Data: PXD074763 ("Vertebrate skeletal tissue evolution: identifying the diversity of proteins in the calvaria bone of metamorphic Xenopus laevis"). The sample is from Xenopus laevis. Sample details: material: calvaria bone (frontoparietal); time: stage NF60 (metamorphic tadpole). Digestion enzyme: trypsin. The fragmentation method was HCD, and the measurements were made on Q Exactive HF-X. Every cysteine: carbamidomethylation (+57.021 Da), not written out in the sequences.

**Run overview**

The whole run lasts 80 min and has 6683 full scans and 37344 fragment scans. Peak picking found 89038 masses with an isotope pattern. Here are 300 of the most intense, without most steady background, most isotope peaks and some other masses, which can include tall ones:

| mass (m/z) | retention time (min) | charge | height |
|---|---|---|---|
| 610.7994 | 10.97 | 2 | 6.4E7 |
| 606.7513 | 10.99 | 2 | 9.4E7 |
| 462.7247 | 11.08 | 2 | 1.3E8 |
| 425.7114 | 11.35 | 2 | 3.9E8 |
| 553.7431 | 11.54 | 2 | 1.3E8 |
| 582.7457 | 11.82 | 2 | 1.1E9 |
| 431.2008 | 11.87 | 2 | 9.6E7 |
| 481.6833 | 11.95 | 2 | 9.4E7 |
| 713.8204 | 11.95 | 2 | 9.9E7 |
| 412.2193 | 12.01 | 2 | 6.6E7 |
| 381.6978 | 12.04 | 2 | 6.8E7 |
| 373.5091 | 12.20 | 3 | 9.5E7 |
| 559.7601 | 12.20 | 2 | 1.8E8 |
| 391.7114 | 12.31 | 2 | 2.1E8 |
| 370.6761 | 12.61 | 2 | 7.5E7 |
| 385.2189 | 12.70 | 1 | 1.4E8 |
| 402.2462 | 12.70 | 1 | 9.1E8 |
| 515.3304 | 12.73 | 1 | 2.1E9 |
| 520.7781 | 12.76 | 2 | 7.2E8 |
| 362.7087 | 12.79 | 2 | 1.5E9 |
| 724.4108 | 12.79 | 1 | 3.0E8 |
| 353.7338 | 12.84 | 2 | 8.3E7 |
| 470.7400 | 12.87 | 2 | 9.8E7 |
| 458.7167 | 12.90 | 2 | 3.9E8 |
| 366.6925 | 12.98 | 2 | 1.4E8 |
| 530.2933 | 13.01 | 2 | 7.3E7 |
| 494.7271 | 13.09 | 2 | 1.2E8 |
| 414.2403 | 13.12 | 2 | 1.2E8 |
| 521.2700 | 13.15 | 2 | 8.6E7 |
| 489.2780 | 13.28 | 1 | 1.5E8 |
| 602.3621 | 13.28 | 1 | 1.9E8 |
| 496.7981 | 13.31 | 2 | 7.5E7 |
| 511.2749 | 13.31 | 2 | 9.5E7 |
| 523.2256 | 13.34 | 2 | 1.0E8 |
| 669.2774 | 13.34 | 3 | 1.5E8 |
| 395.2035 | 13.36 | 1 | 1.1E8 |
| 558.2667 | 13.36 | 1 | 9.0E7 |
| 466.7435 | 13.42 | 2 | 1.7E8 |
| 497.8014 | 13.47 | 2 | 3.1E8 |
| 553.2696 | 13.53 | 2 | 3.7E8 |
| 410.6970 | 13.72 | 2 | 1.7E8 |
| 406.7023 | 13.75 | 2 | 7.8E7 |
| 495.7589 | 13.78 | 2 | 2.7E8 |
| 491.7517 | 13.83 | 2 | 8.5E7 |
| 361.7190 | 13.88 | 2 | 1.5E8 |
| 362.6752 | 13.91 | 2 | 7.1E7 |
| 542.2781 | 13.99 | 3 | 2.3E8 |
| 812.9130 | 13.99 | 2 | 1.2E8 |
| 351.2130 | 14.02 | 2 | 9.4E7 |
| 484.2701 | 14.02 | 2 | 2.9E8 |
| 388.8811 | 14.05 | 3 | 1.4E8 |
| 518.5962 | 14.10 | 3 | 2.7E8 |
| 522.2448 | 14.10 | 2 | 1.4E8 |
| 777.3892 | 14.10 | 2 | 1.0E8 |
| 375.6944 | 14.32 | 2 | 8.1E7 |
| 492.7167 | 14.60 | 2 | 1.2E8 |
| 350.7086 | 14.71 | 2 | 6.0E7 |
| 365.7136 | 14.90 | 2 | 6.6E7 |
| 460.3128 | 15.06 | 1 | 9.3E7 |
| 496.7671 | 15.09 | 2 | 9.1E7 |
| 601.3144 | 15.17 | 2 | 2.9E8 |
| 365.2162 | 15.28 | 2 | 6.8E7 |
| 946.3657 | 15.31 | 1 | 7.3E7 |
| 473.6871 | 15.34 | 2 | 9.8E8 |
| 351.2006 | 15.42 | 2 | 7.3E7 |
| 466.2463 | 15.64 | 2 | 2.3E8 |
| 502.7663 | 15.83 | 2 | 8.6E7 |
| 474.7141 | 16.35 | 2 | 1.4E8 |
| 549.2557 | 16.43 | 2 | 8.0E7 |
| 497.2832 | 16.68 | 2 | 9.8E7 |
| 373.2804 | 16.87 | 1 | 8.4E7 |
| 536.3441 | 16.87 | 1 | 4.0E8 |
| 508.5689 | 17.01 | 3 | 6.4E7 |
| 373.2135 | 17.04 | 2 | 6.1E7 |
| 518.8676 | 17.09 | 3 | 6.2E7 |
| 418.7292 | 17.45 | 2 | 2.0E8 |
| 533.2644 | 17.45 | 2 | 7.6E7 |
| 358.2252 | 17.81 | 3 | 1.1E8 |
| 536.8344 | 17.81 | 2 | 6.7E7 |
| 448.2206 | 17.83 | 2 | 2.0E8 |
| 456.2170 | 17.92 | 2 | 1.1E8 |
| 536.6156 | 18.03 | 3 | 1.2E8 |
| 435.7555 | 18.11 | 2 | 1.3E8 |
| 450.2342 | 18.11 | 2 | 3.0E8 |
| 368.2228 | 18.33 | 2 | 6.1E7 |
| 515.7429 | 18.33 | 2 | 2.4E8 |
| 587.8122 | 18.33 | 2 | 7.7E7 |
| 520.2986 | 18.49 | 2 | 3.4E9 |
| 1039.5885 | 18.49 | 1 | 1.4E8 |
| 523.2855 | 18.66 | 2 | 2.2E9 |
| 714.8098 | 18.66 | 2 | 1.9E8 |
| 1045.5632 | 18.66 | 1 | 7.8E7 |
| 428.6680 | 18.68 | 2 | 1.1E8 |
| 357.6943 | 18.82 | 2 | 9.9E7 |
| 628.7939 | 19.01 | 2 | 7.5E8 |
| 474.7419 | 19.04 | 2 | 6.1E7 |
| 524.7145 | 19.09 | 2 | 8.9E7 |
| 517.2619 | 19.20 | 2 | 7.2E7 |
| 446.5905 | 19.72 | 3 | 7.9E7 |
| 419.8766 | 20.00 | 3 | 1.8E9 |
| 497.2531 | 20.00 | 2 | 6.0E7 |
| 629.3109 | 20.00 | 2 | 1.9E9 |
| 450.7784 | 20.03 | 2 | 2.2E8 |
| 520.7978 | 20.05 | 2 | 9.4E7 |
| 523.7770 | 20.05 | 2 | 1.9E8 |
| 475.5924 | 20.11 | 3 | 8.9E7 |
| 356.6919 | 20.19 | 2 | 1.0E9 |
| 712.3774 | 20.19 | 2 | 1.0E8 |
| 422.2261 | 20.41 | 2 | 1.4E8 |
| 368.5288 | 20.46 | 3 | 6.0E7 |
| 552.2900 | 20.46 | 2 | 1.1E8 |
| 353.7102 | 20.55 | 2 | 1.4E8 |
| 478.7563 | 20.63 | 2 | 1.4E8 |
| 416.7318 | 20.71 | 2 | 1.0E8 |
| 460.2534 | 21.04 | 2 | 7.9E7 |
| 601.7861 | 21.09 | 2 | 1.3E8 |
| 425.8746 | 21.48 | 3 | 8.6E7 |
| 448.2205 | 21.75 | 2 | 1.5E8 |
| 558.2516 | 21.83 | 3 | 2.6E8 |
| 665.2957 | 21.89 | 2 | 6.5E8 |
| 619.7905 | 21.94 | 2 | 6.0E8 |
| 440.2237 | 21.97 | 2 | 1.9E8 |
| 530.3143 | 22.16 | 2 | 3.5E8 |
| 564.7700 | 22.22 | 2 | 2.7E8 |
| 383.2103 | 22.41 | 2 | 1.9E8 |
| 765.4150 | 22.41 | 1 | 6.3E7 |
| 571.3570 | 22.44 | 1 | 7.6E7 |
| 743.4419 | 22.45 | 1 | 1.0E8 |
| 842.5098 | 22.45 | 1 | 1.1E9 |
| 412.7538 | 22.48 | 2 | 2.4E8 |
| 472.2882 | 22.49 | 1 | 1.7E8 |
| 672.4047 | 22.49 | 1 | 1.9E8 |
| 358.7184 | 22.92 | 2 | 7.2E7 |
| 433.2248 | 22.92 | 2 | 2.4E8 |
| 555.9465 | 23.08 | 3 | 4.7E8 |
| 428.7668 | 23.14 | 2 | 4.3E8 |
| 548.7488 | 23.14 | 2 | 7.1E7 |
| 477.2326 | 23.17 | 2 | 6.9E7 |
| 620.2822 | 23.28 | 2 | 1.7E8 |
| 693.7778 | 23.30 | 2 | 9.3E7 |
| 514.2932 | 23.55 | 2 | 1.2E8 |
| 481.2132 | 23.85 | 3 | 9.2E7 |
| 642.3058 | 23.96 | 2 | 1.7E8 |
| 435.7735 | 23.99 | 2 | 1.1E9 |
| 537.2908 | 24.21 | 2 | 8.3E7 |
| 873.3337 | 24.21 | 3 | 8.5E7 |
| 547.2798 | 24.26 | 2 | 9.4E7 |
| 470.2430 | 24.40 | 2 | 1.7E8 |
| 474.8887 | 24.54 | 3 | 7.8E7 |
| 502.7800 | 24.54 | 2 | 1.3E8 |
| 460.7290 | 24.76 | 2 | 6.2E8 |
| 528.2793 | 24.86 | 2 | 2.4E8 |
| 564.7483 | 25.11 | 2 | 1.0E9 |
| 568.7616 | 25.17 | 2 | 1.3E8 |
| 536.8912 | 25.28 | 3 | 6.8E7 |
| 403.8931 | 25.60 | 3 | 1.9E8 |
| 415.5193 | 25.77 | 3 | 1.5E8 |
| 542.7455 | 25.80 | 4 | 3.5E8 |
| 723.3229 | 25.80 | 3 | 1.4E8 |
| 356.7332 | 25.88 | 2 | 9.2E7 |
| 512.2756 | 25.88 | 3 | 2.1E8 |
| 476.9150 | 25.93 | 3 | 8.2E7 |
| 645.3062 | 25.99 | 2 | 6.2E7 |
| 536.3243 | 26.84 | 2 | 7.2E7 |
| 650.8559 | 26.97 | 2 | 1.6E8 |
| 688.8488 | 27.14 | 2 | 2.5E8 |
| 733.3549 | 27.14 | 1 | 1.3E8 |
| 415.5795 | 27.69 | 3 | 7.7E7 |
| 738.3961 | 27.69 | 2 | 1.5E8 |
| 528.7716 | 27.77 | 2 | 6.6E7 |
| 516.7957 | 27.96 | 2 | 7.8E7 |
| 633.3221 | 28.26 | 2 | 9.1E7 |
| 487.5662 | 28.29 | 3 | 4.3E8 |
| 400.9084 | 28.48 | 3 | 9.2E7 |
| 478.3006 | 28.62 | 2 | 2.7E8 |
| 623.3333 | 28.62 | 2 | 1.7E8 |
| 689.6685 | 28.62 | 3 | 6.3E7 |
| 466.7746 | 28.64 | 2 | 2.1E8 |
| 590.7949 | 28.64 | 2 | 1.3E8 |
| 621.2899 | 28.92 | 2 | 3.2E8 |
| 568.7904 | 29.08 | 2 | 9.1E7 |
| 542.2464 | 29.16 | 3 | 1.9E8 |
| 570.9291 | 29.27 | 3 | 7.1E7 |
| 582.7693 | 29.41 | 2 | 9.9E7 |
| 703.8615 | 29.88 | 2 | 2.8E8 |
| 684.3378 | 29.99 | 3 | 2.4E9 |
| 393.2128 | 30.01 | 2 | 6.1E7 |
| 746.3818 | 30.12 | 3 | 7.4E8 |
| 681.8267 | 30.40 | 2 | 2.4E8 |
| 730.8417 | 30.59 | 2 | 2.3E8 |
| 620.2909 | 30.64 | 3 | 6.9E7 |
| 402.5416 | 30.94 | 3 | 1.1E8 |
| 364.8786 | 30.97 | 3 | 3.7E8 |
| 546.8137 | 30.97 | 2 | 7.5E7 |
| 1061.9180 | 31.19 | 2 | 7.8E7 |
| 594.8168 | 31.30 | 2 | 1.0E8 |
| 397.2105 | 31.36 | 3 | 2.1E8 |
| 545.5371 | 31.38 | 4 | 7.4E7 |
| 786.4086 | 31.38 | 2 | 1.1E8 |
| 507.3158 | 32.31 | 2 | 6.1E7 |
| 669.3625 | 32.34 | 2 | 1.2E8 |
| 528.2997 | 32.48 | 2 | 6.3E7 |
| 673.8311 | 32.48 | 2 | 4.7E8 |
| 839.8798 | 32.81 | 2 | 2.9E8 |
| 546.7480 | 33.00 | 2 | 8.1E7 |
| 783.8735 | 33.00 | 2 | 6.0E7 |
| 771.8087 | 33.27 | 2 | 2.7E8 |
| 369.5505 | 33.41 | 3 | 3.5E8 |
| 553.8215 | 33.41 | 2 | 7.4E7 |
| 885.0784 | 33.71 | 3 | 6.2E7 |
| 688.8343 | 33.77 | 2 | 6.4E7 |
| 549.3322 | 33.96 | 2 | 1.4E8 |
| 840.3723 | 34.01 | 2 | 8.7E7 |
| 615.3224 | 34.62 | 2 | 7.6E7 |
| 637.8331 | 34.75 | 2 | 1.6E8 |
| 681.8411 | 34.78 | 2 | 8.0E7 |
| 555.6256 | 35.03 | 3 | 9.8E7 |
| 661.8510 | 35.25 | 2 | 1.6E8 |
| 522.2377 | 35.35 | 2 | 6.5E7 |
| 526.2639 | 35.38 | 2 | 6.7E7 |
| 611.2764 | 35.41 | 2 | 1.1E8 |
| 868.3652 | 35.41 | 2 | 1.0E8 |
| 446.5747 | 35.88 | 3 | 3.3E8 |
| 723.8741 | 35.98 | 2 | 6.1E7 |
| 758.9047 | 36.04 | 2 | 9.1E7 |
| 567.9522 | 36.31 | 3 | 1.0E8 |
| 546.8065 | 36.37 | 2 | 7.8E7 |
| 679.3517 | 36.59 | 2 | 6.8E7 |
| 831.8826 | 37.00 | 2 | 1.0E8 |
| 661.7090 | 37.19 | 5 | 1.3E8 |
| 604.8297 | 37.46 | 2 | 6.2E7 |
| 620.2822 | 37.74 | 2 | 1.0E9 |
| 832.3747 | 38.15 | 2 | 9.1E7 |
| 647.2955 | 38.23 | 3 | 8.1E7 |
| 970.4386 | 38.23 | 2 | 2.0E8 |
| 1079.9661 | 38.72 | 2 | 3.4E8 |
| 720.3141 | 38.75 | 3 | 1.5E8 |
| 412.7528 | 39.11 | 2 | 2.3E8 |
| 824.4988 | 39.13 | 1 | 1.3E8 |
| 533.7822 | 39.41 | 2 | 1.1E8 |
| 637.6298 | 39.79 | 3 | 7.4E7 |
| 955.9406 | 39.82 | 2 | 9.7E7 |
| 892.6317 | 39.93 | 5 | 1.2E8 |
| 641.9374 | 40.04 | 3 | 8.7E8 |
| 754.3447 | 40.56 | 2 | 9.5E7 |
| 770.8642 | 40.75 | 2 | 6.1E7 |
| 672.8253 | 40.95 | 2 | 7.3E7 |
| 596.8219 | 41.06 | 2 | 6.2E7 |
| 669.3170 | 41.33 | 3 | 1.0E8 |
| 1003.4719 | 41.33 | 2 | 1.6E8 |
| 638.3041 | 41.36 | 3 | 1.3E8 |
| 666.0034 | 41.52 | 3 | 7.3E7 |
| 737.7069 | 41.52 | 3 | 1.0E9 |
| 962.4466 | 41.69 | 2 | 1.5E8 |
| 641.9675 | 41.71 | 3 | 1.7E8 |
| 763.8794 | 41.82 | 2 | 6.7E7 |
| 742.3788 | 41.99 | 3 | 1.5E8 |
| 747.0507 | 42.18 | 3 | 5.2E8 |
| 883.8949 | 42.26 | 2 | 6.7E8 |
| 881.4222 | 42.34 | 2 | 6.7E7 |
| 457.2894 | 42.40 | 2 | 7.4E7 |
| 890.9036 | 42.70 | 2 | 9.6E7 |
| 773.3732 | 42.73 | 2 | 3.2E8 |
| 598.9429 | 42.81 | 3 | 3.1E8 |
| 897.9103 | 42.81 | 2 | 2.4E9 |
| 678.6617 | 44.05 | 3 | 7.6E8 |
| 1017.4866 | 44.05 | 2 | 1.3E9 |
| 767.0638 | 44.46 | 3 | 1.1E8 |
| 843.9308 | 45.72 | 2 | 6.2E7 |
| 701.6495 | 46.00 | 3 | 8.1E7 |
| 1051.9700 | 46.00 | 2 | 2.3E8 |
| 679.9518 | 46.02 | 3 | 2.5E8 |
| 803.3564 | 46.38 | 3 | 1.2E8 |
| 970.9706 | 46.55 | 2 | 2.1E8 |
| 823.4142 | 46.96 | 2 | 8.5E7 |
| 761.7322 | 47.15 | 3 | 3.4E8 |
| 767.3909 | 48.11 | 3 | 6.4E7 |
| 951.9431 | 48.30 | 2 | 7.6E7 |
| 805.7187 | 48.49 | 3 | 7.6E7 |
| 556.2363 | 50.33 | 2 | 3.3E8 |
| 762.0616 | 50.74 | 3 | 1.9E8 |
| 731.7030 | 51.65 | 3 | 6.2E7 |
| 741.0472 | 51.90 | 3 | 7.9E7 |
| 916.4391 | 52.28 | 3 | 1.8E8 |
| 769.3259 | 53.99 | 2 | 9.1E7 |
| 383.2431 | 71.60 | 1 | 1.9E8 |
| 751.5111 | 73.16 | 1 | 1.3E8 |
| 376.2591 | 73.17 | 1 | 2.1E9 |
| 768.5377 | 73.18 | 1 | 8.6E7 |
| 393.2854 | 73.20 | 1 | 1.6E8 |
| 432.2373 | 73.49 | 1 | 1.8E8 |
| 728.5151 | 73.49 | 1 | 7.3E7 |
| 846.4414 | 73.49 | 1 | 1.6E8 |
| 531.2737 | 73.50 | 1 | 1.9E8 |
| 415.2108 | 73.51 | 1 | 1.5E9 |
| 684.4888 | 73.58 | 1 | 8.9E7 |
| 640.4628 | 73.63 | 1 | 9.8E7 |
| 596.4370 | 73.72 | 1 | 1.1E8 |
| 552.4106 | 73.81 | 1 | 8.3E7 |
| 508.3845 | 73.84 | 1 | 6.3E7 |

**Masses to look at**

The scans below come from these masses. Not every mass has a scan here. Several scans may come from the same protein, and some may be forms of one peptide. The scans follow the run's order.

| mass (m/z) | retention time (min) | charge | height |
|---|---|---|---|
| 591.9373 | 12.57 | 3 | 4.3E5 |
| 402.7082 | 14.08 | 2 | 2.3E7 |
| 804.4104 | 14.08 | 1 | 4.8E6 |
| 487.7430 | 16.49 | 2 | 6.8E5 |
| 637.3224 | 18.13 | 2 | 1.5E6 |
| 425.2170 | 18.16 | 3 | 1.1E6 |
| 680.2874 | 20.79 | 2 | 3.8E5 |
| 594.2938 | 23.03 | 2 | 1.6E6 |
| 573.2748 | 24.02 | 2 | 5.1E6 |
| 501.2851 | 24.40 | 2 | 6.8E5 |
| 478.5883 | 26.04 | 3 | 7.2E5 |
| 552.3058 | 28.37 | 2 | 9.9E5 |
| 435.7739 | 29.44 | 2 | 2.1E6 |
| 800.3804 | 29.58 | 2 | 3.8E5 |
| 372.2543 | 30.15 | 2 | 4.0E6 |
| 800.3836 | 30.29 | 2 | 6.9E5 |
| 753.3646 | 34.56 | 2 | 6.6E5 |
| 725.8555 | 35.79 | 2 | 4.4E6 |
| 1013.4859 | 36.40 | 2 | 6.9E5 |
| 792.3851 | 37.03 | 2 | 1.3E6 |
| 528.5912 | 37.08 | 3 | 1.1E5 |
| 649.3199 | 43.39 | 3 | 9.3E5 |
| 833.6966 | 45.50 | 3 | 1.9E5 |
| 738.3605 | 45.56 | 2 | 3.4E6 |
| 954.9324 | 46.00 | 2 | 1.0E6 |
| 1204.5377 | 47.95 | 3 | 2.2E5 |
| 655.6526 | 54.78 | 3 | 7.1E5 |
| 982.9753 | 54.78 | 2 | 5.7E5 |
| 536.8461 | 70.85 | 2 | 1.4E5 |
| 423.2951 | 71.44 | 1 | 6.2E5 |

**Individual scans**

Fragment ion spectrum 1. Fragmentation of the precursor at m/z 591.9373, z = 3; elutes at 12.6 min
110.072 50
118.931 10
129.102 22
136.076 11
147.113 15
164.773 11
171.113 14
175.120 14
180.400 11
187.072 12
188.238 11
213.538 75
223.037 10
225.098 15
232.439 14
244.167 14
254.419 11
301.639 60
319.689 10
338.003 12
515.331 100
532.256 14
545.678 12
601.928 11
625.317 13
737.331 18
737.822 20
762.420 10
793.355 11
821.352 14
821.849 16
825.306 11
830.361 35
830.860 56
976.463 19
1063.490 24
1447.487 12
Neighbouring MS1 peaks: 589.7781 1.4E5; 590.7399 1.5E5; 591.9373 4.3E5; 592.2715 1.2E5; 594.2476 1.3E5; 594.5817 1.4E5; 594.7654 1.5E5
Peptide call: LGEGESHSTSYNQHAR isolated at M+1
Estimated confidence: 90%
Fragment assignments: imm. H 110.07 | imm. Y 136.08 | b2 171.11 | y1 175.12 | y9++ 532.26 | y5 625.32 | y13++ 737.33 | y15-H2O++ 821.35 | y15-NH3++ 821.85 | y15++ 830.36 | y15++ M+1 830.86 | y8 976.46 | y9 1063.49

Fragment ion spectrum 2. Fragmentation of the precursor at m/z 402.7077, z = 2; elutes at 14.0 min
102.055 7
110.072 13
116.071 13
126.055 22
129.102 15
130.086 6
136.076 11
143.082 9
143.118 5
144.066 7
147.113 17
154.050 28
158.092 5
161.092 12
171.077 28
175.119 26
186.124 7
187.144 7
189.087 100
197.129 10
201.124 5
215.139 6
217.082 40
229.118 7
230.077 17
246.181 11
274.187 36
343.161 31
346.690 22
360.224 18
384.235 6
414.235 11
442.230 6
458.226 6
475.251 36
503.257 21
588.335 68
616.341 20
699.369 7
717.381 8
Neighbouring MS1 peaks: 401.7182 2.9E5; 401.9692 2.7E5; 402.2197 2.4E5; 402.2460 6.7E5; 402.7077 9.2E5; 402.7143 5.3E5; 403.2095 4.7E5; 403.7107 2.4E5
Peptide call: SEIDNVK
Estimated confidence: 98%
Fragment assignments: imm. E 102.06 | y1-H2O 129.10 | y1-NH3 130.09 | y1 147.11 | a2 189.09 | internal ID-CO 201.12 | b2 217.08 | internal ID 229.12 | internal DN 230.08 | y2 246.18 | internal IDN 343.16 | y3 360.22 | internal IDNV 442.23 | y4-NH3 458.23 | y4 475.25 | y5 588.34 | y6-H2O 699.37 | y6 717.38

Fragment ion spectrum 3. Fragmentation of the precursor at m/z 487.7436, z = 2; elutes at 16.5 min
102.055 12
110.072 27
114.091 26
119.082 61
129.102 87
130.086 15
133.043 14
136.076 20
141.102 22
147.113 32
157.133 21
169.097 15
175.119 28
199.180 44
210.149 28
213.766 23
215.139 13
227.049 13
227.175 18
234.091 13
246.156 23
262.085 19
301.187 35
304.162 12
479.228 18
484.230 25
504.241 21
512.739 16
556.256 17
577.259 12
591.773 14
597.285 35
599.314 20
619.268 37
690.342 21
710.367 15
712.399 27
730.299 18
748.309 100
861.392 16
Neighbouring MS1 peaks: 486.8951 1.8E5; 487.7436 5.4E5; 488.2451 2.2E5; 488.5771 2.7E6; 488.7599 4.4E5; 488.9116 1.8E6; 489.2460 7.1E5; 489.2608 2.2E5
Peptide call: LLEGEEER
Estimated confidence: 90%
Fragment assignments: imm. E 102.06 | y1 175.12 | a2 199.18 | b2 227.18 | y2 304.16 | prec-NH3++ 479.23 | y5 619.27 | y6-H2O 730.30 | y6 748.31 | y7 861.39

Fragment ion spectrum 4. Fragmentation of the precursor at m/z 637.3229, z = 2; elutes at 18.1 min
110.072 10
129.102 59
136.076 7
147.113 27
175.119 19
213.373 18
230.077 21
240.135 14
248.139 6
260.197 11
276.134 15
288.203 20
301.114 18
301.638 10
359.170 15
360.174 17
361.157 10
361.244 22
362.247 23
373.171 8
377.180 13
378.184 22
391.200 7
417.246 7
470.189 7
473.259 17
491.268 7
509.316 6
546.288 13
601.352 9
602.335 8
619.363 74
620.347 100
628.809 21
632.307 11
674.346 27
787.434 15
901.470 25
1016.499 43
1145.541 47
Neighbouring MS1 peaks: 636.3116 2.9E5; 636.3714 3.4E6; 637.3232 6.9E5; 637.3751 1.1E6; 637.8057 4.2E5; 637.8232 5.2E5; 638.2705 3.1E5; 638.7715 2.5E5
Peptide call: KEDNLQEELR
Estimated confidence: 99%
Fragment assignments: y1 175.12 | b2-H2O 240.14 | y2 288.20 | b3 373.17 | y3 417.25 | b4-NH3 470.19 | y4 546.29 | prec-NH3++ 628.81 | y5 674.35 | y6 787.43 | y7 901.47 | y8 1016.50 | y9 1145.54

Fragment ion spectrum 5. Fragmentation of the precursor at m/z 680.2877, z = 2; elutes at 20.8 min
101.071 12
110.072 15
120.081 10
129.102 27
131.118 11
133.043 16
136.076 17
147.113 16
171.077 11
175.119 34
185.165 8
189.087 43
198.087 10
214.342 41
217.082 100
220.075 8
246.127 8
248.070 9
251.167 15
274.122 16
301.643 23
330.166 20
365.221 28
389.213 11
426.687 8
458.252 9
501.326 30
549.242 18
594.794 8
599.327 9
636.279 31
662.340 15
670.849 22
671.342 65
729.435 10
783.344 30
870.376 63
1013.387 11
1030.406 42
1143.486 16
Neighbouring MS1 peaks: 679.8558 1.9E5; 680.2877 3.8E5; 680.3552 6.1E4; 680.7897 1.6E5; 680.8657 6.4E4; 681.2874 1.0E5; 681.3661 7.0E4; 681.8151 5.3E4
Peptide call: SELCSFSCNQK
Estimated confidence: 99%
Fragment assignments: imm. Q 101.07 | imm. F 120.08 | y1-H2O 129.10 | imm. C(cam) 133.04 | y1 147.11 | a2 189.09 | b2 217.08 | internal CS-CO 220.08 | internal LC-CO 246.13 | internal CS 248.07 | internal LC 274.12 | b3 330.17 | y3 389.21 | y7-H2O++ 426.69 | y4 549.24 | y5 636.28 | y6 783.34 | y7 870.38 | y8-NH3 1013.39 | y8 1030.41 | y9 1143.49

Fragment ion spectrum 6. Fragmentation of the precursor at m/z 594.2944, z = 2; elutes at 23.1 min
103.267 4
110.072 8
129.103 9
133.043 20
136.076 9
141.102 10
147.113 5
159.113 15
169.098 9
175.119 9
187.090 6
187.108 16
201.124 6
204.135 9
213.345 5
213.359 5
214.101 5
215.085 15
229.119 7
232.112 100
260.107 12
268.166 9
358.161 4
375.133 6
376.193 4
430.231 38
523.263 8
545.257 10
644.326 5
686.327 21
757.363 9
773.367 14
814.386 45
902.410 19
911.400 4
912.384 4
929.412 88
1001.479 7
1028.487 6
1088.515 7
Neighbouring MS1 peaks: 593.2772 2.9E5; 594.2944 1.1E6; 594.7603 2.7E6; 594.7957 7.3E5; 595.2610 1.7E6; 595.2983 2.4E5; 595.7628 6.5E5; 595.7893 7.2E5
Peptide call: VSVEEVDPEGK
Estimated confidence: 99%
Fragment assignments: y1-H2O 129.10 | y1 147.11 | a2 159.11 | b2-H2O 169.10 | b2 187.11 | y2 204.14 | b3-H2O 268.17 | internal VEE 358.16 | y4 430.23 | y5 545.26 | y6 644.33 | y7 773.37 | y8 902.41 | y9 1001.48 | y10 1088.52

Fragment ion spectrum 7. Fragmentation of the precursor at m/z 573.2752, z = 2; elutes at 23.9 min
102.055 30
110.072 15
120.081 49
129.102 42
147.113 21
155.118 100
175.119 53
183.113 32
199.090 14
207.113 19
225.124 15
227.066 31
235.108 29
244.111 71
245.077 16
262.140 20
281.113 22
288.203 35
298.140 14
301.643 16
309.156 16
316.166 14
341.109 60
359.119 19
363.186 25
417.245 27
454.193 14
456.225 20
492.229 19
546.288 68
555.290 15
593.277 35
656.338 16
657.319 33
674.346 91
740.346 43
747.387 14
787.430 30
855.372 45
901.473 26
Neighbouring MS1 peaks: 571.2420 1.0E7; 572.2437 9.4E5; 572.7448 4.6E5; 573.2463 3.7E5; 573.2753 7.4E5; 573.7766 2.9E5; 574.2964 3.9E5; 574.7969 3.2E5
Relative to scan 4, the neutral mass is about 128.10 Da lighter. The peaks in common include scan 4's y1, y2, y3, y4, y5, y6 and y7. Moved by the same mass: scan 4's b3 to 245.08 (b2 here).
Peptide call: EDNLQEELR
Estimated confidence: 99%
Fragment assignments: a1 102.06 | y1 175.12 | b2-H2O 227.07 | b2 245.08 | y2 288.20 | b3-H2O 341.11 | b3 359.12 | y3 417.25 | b4-H2O 454.19 | y4 546.29 | y5-H2O 656.34 | y5-NH3 657.32 | y5 674.35 | y6 787.43 | y7 901.47

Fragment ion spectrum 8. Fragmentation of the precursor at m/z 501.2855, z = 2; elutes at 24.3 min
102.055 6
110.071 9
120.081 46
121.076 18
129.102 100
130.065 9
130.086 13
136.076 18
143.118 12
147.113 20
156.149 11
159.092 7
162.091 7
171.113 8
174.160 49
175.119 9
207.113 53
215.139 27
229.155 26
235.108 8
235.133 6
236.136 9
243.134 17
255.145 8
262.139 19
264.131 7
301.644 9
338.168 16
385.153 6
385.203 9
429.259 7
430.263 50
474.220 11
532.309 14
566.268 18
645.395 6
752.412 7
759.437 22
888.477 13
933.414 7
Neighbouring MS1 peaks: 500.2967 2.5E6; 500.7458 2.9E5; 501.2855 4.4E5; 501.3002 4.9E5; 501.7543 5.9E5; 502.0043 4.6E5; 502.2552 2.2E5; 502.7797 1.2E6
Peptide call: IENLGNLTK
Estimated confidence: 99%
Fragment assignments: imm. E 102.06 | y1-H2O 129.10 | y1-NH3 130.09 | y1 147.11 | a2 215.14 | b2 243.13 | y5 532.31 | y6 645.40 | y7 759.44 | y8 888.48

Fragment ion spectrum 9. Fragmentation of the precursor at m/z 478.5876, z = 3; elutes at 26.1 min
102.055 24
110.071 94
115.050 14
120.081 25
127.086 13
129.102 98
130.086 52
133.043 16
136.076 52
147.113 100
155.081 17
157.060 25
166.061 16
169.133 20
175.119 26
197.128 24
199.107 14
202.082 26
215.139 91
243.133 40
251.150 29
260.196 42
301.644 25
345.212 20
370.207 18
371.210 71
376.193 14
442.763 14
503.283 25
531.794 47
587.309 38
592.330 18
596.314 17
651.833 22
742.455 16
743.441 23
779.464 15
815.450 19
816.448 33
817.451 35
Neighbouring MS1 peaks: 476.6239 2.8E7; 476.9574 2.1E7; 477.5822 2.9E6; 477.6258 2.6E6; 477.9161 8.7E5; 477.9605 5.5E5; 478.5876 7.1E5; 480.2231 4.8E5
Peptide call: unknown

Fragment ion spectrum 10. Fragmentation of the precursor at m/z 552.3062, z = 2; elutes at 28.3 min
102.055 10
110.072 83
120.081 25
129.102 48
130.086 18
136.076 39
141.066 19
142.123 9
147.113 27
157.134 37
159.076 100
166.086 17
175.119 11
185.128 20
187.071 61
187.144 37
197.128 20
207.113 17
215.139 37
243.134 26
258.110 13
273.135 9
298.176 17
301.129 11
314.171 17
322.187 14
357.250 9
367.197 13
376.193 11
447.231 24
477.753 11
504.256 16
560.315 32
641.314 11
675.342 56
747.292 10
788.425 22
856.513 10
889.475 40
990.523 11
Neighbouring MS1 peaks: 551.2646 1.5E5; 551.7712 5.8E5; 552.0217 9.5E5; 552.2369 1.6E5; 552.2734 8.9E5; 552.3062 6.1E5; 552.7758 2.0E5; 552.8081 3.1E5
Peptide call: LTTLDLASNR
Estimated confidence: 99%
Fragment assignments: y1 175.12 | a2 187.14 | b2-H2O 197.13 | b2 215.14 | b3-H2O 298.18 | y3 376.19 | y4 447.23 | y5 560.32 | y6 675.34 | y7 788.43 | y8 889.48 | y9 990.52

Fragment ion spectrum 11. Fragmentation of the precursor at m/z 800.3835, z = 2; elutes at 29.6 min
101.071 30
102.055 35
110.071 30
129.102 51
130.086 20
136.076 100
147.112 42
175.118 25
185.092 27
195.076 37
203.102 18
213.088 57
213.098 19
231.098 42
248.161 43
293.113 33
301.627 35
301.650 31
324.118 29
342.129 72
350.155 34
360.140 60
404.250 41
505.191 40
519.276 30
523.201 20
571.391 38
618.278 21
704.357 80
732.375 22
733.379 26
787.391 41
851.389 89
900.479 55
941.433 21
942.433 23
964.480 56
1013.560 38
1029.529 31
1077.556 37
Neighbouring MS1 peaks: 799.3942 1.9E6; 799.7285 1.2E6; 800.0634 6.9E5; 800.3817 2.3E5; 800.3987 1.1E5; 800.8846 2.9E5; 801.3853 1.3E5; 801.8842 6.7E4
Peptide call: ETEYLIM[Oxidation]GQDGVTK
Estimated confidence: 99%
Fragment assignments: imm. Q 101.07 | a1 102.06 | y1-H2O 129.10 | y1-NH3 130.09 | imm. Y 136.08 | y1 147.11 | a2 203.10 | b2-H2O 213.09 | b2 231.10 | y2 248.16 | internal EY 293.11 | b3-H2O 342.13 | b3 360.14 | y4 404.25 | b4-H2O 505.19 | y5 519.28 | b4 523.20 | b5-H2O 618.28 | y7 704.36 | y8-CH4SO 787.39 | y8 851.39 | y9-CH4SO 900.48 | y9 964.48 | y10-CH4SO 1013.56 | y10 1077.56

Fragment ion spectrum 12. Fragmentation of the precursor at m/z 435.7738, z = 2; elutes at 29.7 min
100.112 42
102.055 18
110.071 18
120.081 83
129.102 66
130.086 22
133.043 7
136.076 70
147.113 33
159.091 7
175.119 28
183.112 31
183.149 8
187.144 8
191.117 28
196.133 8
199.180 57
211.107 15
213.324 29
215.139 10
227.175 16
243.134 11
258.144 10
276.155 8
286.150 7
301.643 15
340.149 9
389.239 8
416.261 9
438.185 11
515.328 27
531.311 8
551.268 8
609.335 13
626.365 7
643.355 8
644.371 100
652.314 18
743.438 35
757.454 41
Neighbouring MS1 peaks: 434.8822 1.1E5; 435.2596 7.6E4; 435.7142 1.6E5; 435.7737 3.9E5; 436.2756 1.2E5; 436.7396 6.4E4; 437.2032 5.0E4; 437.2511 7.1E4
Peptide call: ILEVLQR
Estimated confidence: 90%
Fragment assignments: imm. E 102.06 | y1 175.12 | a2 199.18 | b2 227.18 | y2-NH3 286.15 | y3 416.26 | y4 515.33 | y5-H2O 626.37 | y5 644.37 | y6 757.45

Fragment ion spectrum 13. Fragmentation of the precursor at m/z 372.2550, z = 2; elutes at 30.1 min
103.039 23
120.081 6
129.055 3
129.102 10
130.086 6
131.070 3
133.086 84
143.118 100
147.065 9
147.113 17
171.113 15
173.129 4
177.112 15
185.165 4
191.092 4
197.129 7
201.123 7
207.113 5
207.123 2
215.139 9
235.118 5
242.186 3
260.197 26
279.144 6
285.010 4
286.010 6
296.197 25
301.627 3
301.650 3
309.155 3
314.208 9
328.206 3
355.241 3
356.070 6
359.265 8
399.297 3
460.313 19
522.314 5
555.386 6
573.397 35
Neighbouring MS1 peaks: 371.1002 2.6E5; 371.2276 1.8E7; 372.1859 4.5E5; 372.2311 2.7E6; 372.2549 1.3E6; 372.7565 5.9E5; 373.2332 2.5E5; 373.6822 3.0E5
Peptide call: GILTVIK
Estimated confidence: 99%
Fragment assignments: y1-H2O 129.10 | y1-NH3 130.09 | a2 143.12 | y1 147.11 | b2 171.11 | internal TV-CO 173.13 | internal LT-H2O 197.13 | internal TV 201.12 | internal LT 215.14 | y2-H2O 242.19 | y2 260.20 | internal LTV-H2O 296.20 | internal LTV 314.21 | y3 359.27 | y4 460.31 | y5-H2O 555.39 | y5 573.40

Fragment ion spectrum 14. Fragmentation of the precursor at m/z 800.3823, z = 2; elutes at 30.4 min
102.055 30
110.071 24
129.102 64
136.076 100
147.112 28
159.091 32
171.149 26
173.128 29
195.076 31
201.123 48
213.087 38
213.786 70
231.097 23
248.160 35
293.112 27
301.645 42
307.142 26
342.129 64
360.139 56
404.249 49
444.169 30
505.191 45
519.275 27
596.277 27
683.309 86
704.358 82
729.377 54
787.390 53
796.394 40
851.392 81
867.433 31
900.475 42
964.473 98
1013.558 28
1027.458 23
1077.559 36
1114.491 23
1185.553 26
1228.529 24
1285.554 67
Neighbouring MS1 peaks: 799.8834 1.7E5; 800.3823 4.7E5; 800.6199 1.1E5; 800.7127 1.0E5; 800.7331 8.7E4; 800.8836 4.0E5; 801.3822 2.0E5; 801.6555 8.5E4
The same precursor as scan 11. Shared peaks include scan 11's y1, y2, y4, y5, y7, y8, y9 and y10.
Peptide call: ETEYLIM[Oxidation]GQDGVTK
Estimated confidence: 99%
Fragment assignments: a1 102.06 | y1-H2O 129.10 | imm. Y 136.08 | y1 147.11 | internal VT-CO 173.13 | internal VT 201.12 | b2-H2O 213.09 | b2 231.10 | y2 248.16 | internal EY 293.11 | b3-H2O 342.13 | b3 360.14 | y4 404.25 | b4-H2O 505.19 | y5 519.28 | y7 704.36 | y8-CH4SO 787.39 | y8 851.39 | y9-CH4SO 900.48 | y9 964.47 | y10-CH4SO 1013.56 | y10 1077.56

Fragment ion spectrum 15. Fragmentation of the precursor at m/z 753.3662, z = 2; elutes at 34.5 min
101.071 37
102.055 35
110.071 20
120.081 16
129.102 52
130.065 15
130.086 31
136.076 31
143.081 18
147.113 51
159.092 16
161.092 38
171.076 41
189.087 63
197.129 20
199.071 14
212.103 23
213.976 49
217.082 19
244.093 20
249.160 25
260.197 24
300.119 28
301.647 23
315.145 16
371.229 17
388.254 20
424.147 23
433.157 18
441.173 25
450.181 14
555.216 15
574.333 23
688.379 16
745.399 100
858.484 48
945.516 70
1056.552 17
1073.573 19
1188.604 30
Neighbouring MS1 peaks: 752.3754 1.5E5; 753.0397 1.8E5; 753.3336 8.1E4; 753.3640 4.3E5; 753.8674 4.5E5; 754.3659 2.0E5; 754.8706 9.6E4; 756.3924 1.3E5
Peptide call: TSEDQSLGNWQIK
Estimated confidence: 99%
Fragment assignments: imm. Q 101.07 | imm. E 102.06 | y1-H2O 129.10 | y1-NH3 130.09 | y1 147.11 | imm. W 159.09 | a2 161.09 | b2-H2O 171.08 | b2 189.09 | internal SE-H2O 199.07 | internal SE 217.08 | internal DQ 244.09 | y2 260.20 | b3-H2O 300.12 | internal WQ 315.15 | y3-NH3 371.23 | y3 388.25 | b4 433.16 | y4 574.33 | y5 688.38 | y6 745.40 | y7 858.48 | y8 945.52 | y9-NH3 1056.55 | y9 1073.57 | y10 1188.60

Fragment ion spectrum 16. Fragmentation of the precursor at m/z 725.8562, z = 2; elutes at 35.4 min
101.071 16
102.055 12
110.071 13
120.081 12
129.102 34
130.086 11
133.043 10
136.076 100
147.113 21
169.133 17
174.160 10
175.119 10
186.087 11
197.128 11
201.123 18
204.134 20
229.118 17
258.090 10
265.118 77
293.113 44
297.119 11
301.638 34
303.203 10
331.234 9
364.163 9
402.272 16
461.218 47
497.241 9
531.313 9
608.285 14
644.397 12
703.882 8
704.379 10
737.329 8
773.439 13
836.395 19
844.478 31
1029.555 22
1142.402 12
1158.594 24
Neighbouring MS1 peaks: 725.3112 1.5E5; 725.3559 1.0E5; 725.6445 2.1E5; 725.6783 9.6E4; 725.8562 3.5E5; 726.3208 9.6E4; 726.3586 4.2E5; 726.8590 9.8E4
Peptide call: YEEGQAELEAALK
Estimated confidence: 99%
Fragment assignments: imm. Q 101.07 | imm. E 102.06 | y1-H2O 129.10 | y1-NH3 130.09 | imm. Y 136.08 | y1 147.11 | internal GQ 186.09 | a2 265.12 | b2 293.11 | y3 331.23 | y4 402.27 | y5 531.31 | y6 644.40 | y7 773.44 | y8 844.48 | y10 1029.56 | y11 1158.59

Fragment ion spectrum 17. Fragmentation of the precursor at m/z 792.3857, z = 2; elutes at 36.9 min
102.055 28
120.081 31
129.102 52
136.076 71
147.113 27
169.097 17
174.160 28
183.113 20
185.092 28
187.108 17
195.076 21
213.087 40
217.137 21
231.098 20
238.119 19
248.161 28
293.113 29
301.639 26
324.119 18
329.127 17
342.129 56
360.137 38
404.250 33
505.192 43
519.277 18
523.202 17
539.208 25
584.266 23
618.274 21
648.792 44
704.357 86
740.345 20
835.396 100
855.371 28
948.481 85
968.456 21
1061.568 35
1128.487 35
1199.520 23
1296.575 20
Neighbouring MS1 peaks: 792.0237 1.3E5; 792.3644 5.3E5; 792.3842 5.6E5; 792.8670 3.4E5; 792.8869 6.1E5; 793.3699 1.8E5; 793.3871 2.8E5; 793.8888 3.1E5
Relative to scan 14, this peptide measures about 15.99 Da lighter. Recurring here: that scan's b2, b3, y1, y2, y4, y5 and y7. Moved by the same mass: that scan's y8 to 835.40, y9 to 948.48, y10 to 1061.57.
Peptide call: ETEYLIMGQDGVTK
Estimated confidence: 99%
Fragment assignments: a1 102.06 | y1-H2O 129.10 | imm. Y 136.08 | y1 147.11 | b2-H2O 213.09 | b2 231.10 | y2 248.16 | internal EY 293.11 | b3-H2O 342.13 | b3 360.14 | y4 404.25 | b4-H2O 505.19 | y5 519.28 | b4 523.20 | b5-H2O 618.27 | y7 704.36 | y8 835.40 | y9 948.48 | y10 1061.57

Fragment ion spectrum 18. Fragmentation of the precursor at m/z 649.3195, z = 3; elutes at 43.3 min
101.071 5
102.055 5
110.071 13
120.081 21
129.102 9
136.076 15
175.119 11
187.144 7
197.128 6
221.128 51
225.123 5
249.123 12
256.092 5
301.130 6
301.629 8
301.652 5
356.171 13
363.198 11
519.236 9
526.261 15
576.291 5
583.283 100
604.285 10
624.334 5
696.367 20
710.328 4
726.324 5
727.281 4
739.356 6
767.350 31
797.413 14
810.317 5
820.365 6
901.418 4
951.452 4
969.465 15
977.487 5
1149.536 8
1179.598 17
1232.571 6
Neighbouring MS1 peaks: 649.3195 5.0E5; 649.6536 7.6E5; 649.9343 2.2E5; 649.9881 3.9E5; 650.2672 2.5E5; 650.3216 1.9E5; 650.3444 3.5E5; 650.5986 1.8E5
Peptide call: TFFAHYPIGDTLGYTSR
Estimated confidence: 99%
Fragment assignments: imm. H 110.07 | imm. F 120.08 | imm. Y 136.08 | y1 175.12 | a2 221.13 | b2 249.12 | internal HY 301.13 | internal FAH 356.17 | y3 363.20 | internal FAHY 519.24 | y4 526.26 | a5 576.29 | y5 583.28 | b5 604.29 | y6 696.37 | a6 739.36 | b6 767.35 | y7 797.41 | y9-H2O 951.45 | y9 969.47 | b8 977.49 | b10 1149.54 | y11 1179.60 | b11-H2O 1232.57

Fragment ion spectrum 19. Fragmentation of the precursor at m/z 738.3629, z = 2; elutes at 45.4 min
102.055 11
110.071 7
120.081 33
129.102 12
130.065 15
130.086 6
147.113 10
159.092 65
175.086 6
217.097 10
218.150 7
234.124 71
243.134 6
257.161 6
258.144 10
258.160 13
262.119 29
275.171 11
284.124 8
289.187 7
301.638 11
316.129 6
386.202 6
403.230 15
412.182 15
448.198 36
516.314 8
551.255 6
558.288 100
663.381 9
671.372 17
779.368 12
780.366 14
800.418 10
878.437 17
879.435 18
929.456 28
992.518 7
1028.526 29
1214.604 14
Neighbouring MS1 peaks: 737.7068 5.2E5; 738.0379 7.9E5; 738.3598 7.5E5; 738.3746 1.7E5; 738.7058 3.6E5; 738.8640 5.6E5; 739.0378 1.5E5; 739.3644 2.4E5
Peptide call: NFWVEELPGEQK
Estimated confidence: 99%
Fragment assignments: imm. E 102.06 | imm. F 120.08 | y1-H2O 129.10 | y1-NH3 130.09 | y1 147.11 | imm. W 159.09 | a2 234.12 | internal EL 243.13 | y2-H2O 257.16 | y2-NH3 258.14 | b2 262.12 | y2 275.17 | internal PGE 284.12 | y3-H2O 386.20 | internal PGEQ 412.18 | b3 448.20 | y5 558.29 | y6 671.37 | y7 800.42 | y8 929.46 | y9 1028.53 | y10 1214.60
Likely interfering peptide: LGEHNIDVLEGNEQFINAAK, charge 3, m/z 737.70; its peaks: y2 218.15 | y3 289.19 | y4 403.23 | y5 516.31 | b5 551.26 | y6 663.38 | b7 779.37 | b8 878.44

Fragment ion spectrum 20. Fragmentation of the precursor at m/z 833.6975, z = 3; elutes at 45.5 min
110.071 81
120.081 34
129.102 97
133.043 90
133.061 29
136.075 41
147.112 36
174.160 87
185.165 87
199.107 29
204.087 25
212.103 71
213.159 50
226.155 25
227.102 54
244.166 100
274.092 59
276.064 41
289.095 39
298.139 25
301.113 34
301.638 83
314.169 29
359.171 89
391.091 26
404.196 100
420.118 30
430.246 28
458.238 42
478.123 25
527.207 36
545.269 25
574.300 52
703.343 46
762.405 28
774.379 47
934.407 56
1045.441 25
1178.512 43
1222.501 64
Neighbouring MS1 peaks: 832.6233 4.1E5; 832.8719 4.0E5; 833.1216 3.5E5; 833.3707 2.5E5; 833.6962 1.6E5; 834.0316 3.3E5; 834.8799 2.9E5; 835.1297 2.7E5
Peptide call: PNFVSTLCSGDVCQCAEGLCPK
Estimated confidence: 99%
Fragment assignments: imm. F 120.08 | y1-H2O 129.10 | imm. C(cam) 133.04 | y1 147.11 | b2 212.10 | y2-H2O 226.16 | y2 244.17 | internal CQ 289.10 | b3 359.17 | y3 404.20 | internal CSGD 420.12 | a4 430.25 | b4 458.24 | b5 545.27 | y5 574.30 | y6 703.34 | y7 774.38 | y8 934.41 | y9-NH3 1045.44 | b11 1178.51 | y10 1222.50

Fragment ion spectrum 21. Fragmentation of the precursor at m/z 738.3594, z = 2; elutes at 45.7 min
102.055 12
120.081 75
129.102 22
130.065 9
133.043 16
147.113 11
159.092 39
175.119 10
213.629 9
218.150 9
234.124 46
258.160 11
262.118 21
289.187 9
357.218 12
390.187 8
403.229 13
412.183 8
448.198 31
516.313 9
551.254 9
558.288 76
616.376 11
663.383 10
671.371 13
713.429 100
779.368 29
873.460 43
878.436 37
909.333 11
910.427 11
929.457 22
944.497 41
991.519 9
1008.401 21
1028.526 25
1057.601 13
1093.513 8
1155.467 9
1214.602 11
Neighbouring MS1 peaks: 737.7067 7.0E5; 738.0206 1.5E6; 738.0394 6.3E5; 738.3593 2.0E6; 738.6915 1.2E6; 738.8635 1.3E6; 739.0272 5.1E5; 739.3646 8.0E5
The same precursor as scan 19 and at about the same time. The peaks in common include that scan's b2, b3, y1, y5, y6, y8, y9 and y10.
Peptide call: NFWVEELPGEQK
Estimated confidence: 99%
Fragment assignments: imm. E 102.06 | imm. F 120.08 | y1-H2O 129.10 | y1 147.11 | imm. W 159.09 | a2 234.12 | b2 262.12 | internal PGEQ 412.18 | b3 448.20 | y5 558.29 | y6 671.37 | y8 929.46 | y9 1028.53 | y10 1214.60
Likely interfering peptide: LGEHNIDVLEGNEQFINAAK, charge 3, m/z 737.70; its peaks: y2 218.15 | y3 289.19 | y4 403.23 | y5 516.31 | b5 551.25 | y6 663.38 | b7 779.37 | b8 878.44 | b9 991.52

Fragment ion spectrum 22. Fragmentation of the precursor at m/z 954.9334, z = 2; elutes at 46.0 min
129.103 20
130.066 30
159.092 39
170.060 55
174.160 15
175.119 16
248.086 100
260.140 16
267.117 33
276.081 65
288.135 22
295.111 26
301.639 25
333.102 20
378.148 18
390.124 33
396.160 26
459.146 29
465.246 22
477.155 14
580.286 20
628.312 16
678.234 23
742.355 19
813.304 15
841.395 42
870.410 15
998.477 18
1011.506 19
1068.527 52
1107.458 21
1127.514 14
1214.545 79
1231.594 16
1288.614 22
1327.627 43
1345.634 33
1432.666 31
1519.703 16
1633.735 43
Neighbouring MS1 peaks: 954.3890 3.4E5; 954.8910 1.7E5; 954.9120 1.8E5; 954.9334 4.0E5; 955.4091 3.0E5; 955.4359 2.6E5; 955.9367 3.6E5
Peptide call: MYTWLSEQQNYGGGFK
Estimated confidence: 99%
Fragment assignments: y1-H2O 129.10 | imm. W 159.09 | a2 267.12 | b2 295.11 | b3-H2O 378.15 | b3 396.16 | y5 465.25 | y6 628.31 | y7 742.36 | y8 870.41 | y9 998.48 | y10 1127.51 | y11 1214.55 | y12 1327.63

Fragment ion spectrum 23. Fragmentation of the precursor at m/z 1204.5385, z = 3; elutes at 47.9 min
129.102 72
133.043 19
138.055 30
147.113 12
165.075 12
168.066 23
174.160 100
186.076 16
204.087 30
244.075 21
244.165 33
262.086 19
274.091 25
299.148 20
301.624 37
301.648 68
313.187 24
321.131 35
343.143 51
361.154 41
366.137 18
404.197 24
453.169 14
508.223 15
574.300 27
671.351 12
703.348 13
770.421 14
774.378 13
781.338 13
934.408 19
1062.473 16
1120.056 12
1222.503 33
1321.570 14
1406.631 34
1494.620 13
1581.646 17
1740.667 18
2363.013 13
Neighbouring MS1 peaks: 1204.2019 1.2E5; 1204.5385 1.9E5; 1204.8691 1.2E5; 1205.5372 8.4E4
Peptide call: CTVFYGAPSKPNFVSTLCSGDVCQCAEGLCPK isolated at M+2
Estimated confidence: 85%
Fragment assignments: y1-H2O 129.10 | a1 133.04 | y1 147.11 | b2-H2O 244.08 | y2 244.17 | b2 262.09 | internal PSK 313.19 | b3-H2O 343.14 | b3 361.15 | y3 404.20 | b4 508.22 | y5 574.30 | internal PSKPNF 671.35 | y6 703.35 | y7 774.38 | b7-H2O 781.34 | y8 934.41 | y9 1062.47 | y10 1222.50 | y11 1321.57 | y15 1740.67

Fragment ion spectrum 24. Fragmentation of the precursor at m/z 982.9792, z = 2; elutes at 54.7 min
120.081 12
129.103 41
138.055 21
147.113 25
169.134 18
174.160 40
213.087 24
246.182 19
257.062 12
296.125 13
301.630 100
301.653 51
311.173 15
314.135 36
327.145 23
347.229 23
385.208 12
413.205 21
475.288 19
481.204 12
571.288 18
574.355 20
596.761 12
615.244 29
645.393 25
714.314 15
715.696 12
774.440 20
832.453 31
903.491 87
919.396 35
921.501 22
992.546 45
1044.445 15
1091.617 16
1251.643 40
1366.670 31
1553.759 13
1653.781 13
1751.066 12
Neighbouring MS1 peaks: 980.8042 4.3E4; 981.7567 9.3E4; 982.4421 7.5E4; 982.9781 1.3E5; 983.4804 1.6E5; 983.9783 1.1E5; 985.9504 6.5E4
Peptide call: VPDTWDCVAFEAVQTVK
Estimated confidence: 99%
Fragment assignments: imm. F 120.08 | y1-H2O 129.10 | y1 147.11 | a2 169.13 | internal PD 213.09 | y2 246.18 | internal PDT-H2O 296.13 | internal PDT 314.14 | y3 347.23 | a4 385.21 | b4 413.21 | y4 475.29 | y5 574.36 | internal PDTWD 615.24 | y6 645.39 | b6 714.31 | y7 774.44 | y8-H2O 903.49 | y8 921.50 | y9 992.55 | b9 1044.45 | y10 1091.62 | y11 1251.64 | y12 1366.67 | y14 1653.78

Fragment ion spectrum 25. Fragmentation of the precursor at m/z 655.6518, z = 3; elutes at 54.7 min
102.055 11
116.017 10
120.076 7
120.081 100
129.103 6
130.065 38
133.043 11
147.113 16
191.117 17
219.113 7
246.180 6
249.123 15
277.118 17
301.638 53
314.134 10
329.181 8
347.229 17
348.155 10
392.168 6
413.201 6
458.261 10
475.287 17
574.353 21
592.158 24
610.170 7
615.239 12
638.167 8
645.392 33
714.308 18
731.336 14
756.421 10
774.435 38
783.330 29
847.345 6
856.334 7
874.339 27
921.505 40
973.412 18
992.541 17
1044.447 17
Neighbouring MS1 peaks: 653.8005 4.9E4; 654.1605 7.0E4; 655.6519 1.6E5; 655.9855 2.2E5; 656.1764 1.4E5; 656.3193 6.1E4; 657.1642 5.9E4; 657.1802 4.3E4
The same neutral mass as scan 24, at another charge and at about the same time. The peaks in common include scan 24's y2, y3, y4, y5, y6, y7, y8 and y9.
Peptide call: VPDTWDCVAFEAVQTVK
Estimated confidence: 99%
Fragment assignments: imm. E 102.06 | imm. F 120.08 | y1-H2O 129.10 | imm. C(cam) 133.04 | y1 147.11 | internal AF-CO 191.12 | internal AF 219.11 | y2 246.18 | internal FE-CO 249.12 | internal FE 277.12 | internal PDT 314.13 | internal VQT 329.18 | y3 347.23 | internal AFE 348.16 | b4 413.20 | y4-NH3 458.26 | y4 475.29 | y5 574.35 | internal PDTWD 615.24 | y6 645.39 | b6 714.31 | y7-H2O 756.42 | y7 774.44 | b7-H2O 856.33 | b7 874.34 | y8 921.51 | b8 973.41 | y9 992.54 | b9 1044.45

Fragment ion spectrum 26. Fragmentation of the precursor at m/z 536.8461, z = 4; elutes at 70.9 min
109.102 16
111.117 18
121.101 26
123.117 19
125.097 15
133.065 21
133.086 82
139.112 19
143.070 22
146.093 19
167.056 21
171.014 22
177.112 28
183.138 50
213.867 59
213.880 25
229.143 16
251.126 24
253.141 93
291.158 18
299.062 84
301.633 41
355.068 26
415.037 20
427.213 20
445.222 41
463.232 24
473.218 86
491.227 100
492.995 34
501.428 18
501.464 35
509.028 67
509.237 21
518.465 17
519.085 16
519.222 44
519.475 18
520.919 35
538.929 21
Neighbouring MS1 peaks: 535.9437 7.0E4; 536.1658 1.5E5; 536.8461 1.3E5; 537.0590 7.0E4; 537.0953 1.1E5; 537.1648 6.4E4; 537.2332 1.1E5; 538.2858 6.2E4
Peptide call: no peptide assigned

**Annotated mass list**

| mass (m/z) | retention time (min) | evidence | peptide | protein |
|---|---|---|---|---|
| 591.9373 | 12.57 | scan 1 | LGEGESHSTSYNQHAR isolated at M+1 | LOW QUALITY PROTEIN: lamin-A-like (A0A8J1LLV3) |
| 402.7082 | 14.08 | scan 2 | SEIDNVK | KRT1 of Homo sapiens (or a close relative), a contaminant |
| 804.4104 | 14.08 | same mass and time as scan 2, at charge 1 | SEIDNVK | KRT1 of Homo sapiens (or a close relative), a contaminant |
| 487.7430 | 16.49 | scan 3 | LLEGEEER | LOW QUALITY PROTEIN: lamin-A-like (A0A8J1LLV3) (or a close relative) |
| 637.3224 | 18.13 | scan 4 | KEDNLQEELR | Complement C4 gamma chain (A0A974C709) |
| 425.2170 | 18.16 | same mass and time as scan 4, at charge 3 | KEDNLQEELR | Complement C4 gamma chain (A0A974C709) |
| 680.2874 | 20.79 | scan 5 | SELCSFSCNQK | s100a11.L |
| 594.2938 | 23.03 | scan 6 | VSVEEVDPEGK | LOW QUALITY PROTEIN: lamin-A-like (A0A8J1LLV3) |
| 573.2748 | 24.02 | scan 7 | EDNLQEELR | Complement C4 gamma chain (A0A974C709) |
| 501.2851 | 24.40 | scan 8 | IENLGNLTK | ppp1r7.L |
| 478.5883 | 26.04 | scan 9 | unassigned | - |
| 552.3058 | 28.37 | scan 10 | LTTLDLASNR | ppp1r7.L |
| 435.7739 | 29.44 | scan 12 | ILEVLQR | Complement C4 gamma chain (A0A974C709) |
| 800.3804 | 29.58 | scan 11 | ETEYLIM[Oxidation]GQDGVTK | Complement C4 gamma chain (A0A974C709) |
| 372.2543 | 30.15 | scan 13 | GILTVIK | Complement C4 gamma chain (A0A974C709) |
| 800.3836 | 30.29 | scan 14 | ETEYLIM[Oxidation]GQDGVTK | Complement C4 gamma chain (A0A974C709) |
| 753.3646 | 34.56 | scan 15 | TSEDQSLGNWQIK | LOW QUALITY PROTEIN: lamin-A-like (A0A8J1LLV3) |
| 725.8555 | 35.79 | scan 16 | YEEGQAELEAALK | Myosin-4 (A0A8J0TM50) |
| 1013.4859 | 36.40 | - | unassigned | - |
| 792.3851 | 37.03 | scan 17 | ETEYLIMGQDGVTK | Complement C4 gamma chain (A0A974C709) |
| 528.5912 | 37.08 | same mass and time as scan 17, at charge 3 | ETEYLIMGQDGVTK | Complement C4 gamma chain (A0A974C709) |
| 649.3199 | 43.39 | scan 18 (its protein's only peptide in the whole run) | TFFAHYPIGDTLGYTSR | otos.S (rests on one peptide) |
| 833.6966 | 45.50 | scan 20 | PNFVSTLCSGDVCQCAEGLCPK | Complement C4 gamma chain (A0A974C709) |
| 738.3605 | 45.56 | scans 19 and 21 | NFWVEELPGEQK | Complement C4 gamma chain (A0A974C709) |
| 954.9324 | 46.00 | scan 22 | MYTWLSEQQNYGGGFK | Complement C4 gamma chain (A0A974C709) |
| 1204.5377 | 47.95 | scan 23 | CTVFYGAPSKPNFVSTLCSGDVCQCAEGLCPK isolated at M+2 | Complement C4 gamma chain (A0A974C709) |
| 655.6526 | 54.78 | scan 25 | VPDTWDCVAFEAVQTVK | Complement C4 gamma chain (A0A974C709) |
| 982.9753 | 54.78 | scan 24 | VPDTWDCVAFEAVQTVK | Complement C4 gamma chain (A0A974C709) |
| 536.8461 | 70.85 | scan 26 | unassigned | - |
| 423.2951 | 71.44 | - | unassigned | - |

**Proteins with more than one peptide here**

- Scans 1, 3, 6 and 15: 4 peptides of LOW QUALITY PROTEIN: lamin-A-like (LOC108700617, A0A8J1LLV3). These scans cover residues 375-382, 417-432, 437-447 and 455-467 of its 663 residues. 1 of the peptides could also come from a close relative.
- Scans 4, 7, 11, 12, 13, 14, 17, 19, 20, 21, 22, 23, 24 and 25: 10 peptides of Complement C4 gamma chain (XELAEV_18039156mg, A0A974C709). These scans cover residues 1243-1258, 1304-1313, 1329-1335, 1472-1488, 1509-1540, 1586-1592, 1619-1632 and 1645-1656 of its 1683 residues.
- Scans 8 and 10: 2 peptides of Protein phosphatase 1 regulatory subunit 7 (ppp1r7.L, A0A974CW24). These scans cover residues 200-208 and 297-306 of its 381 residues.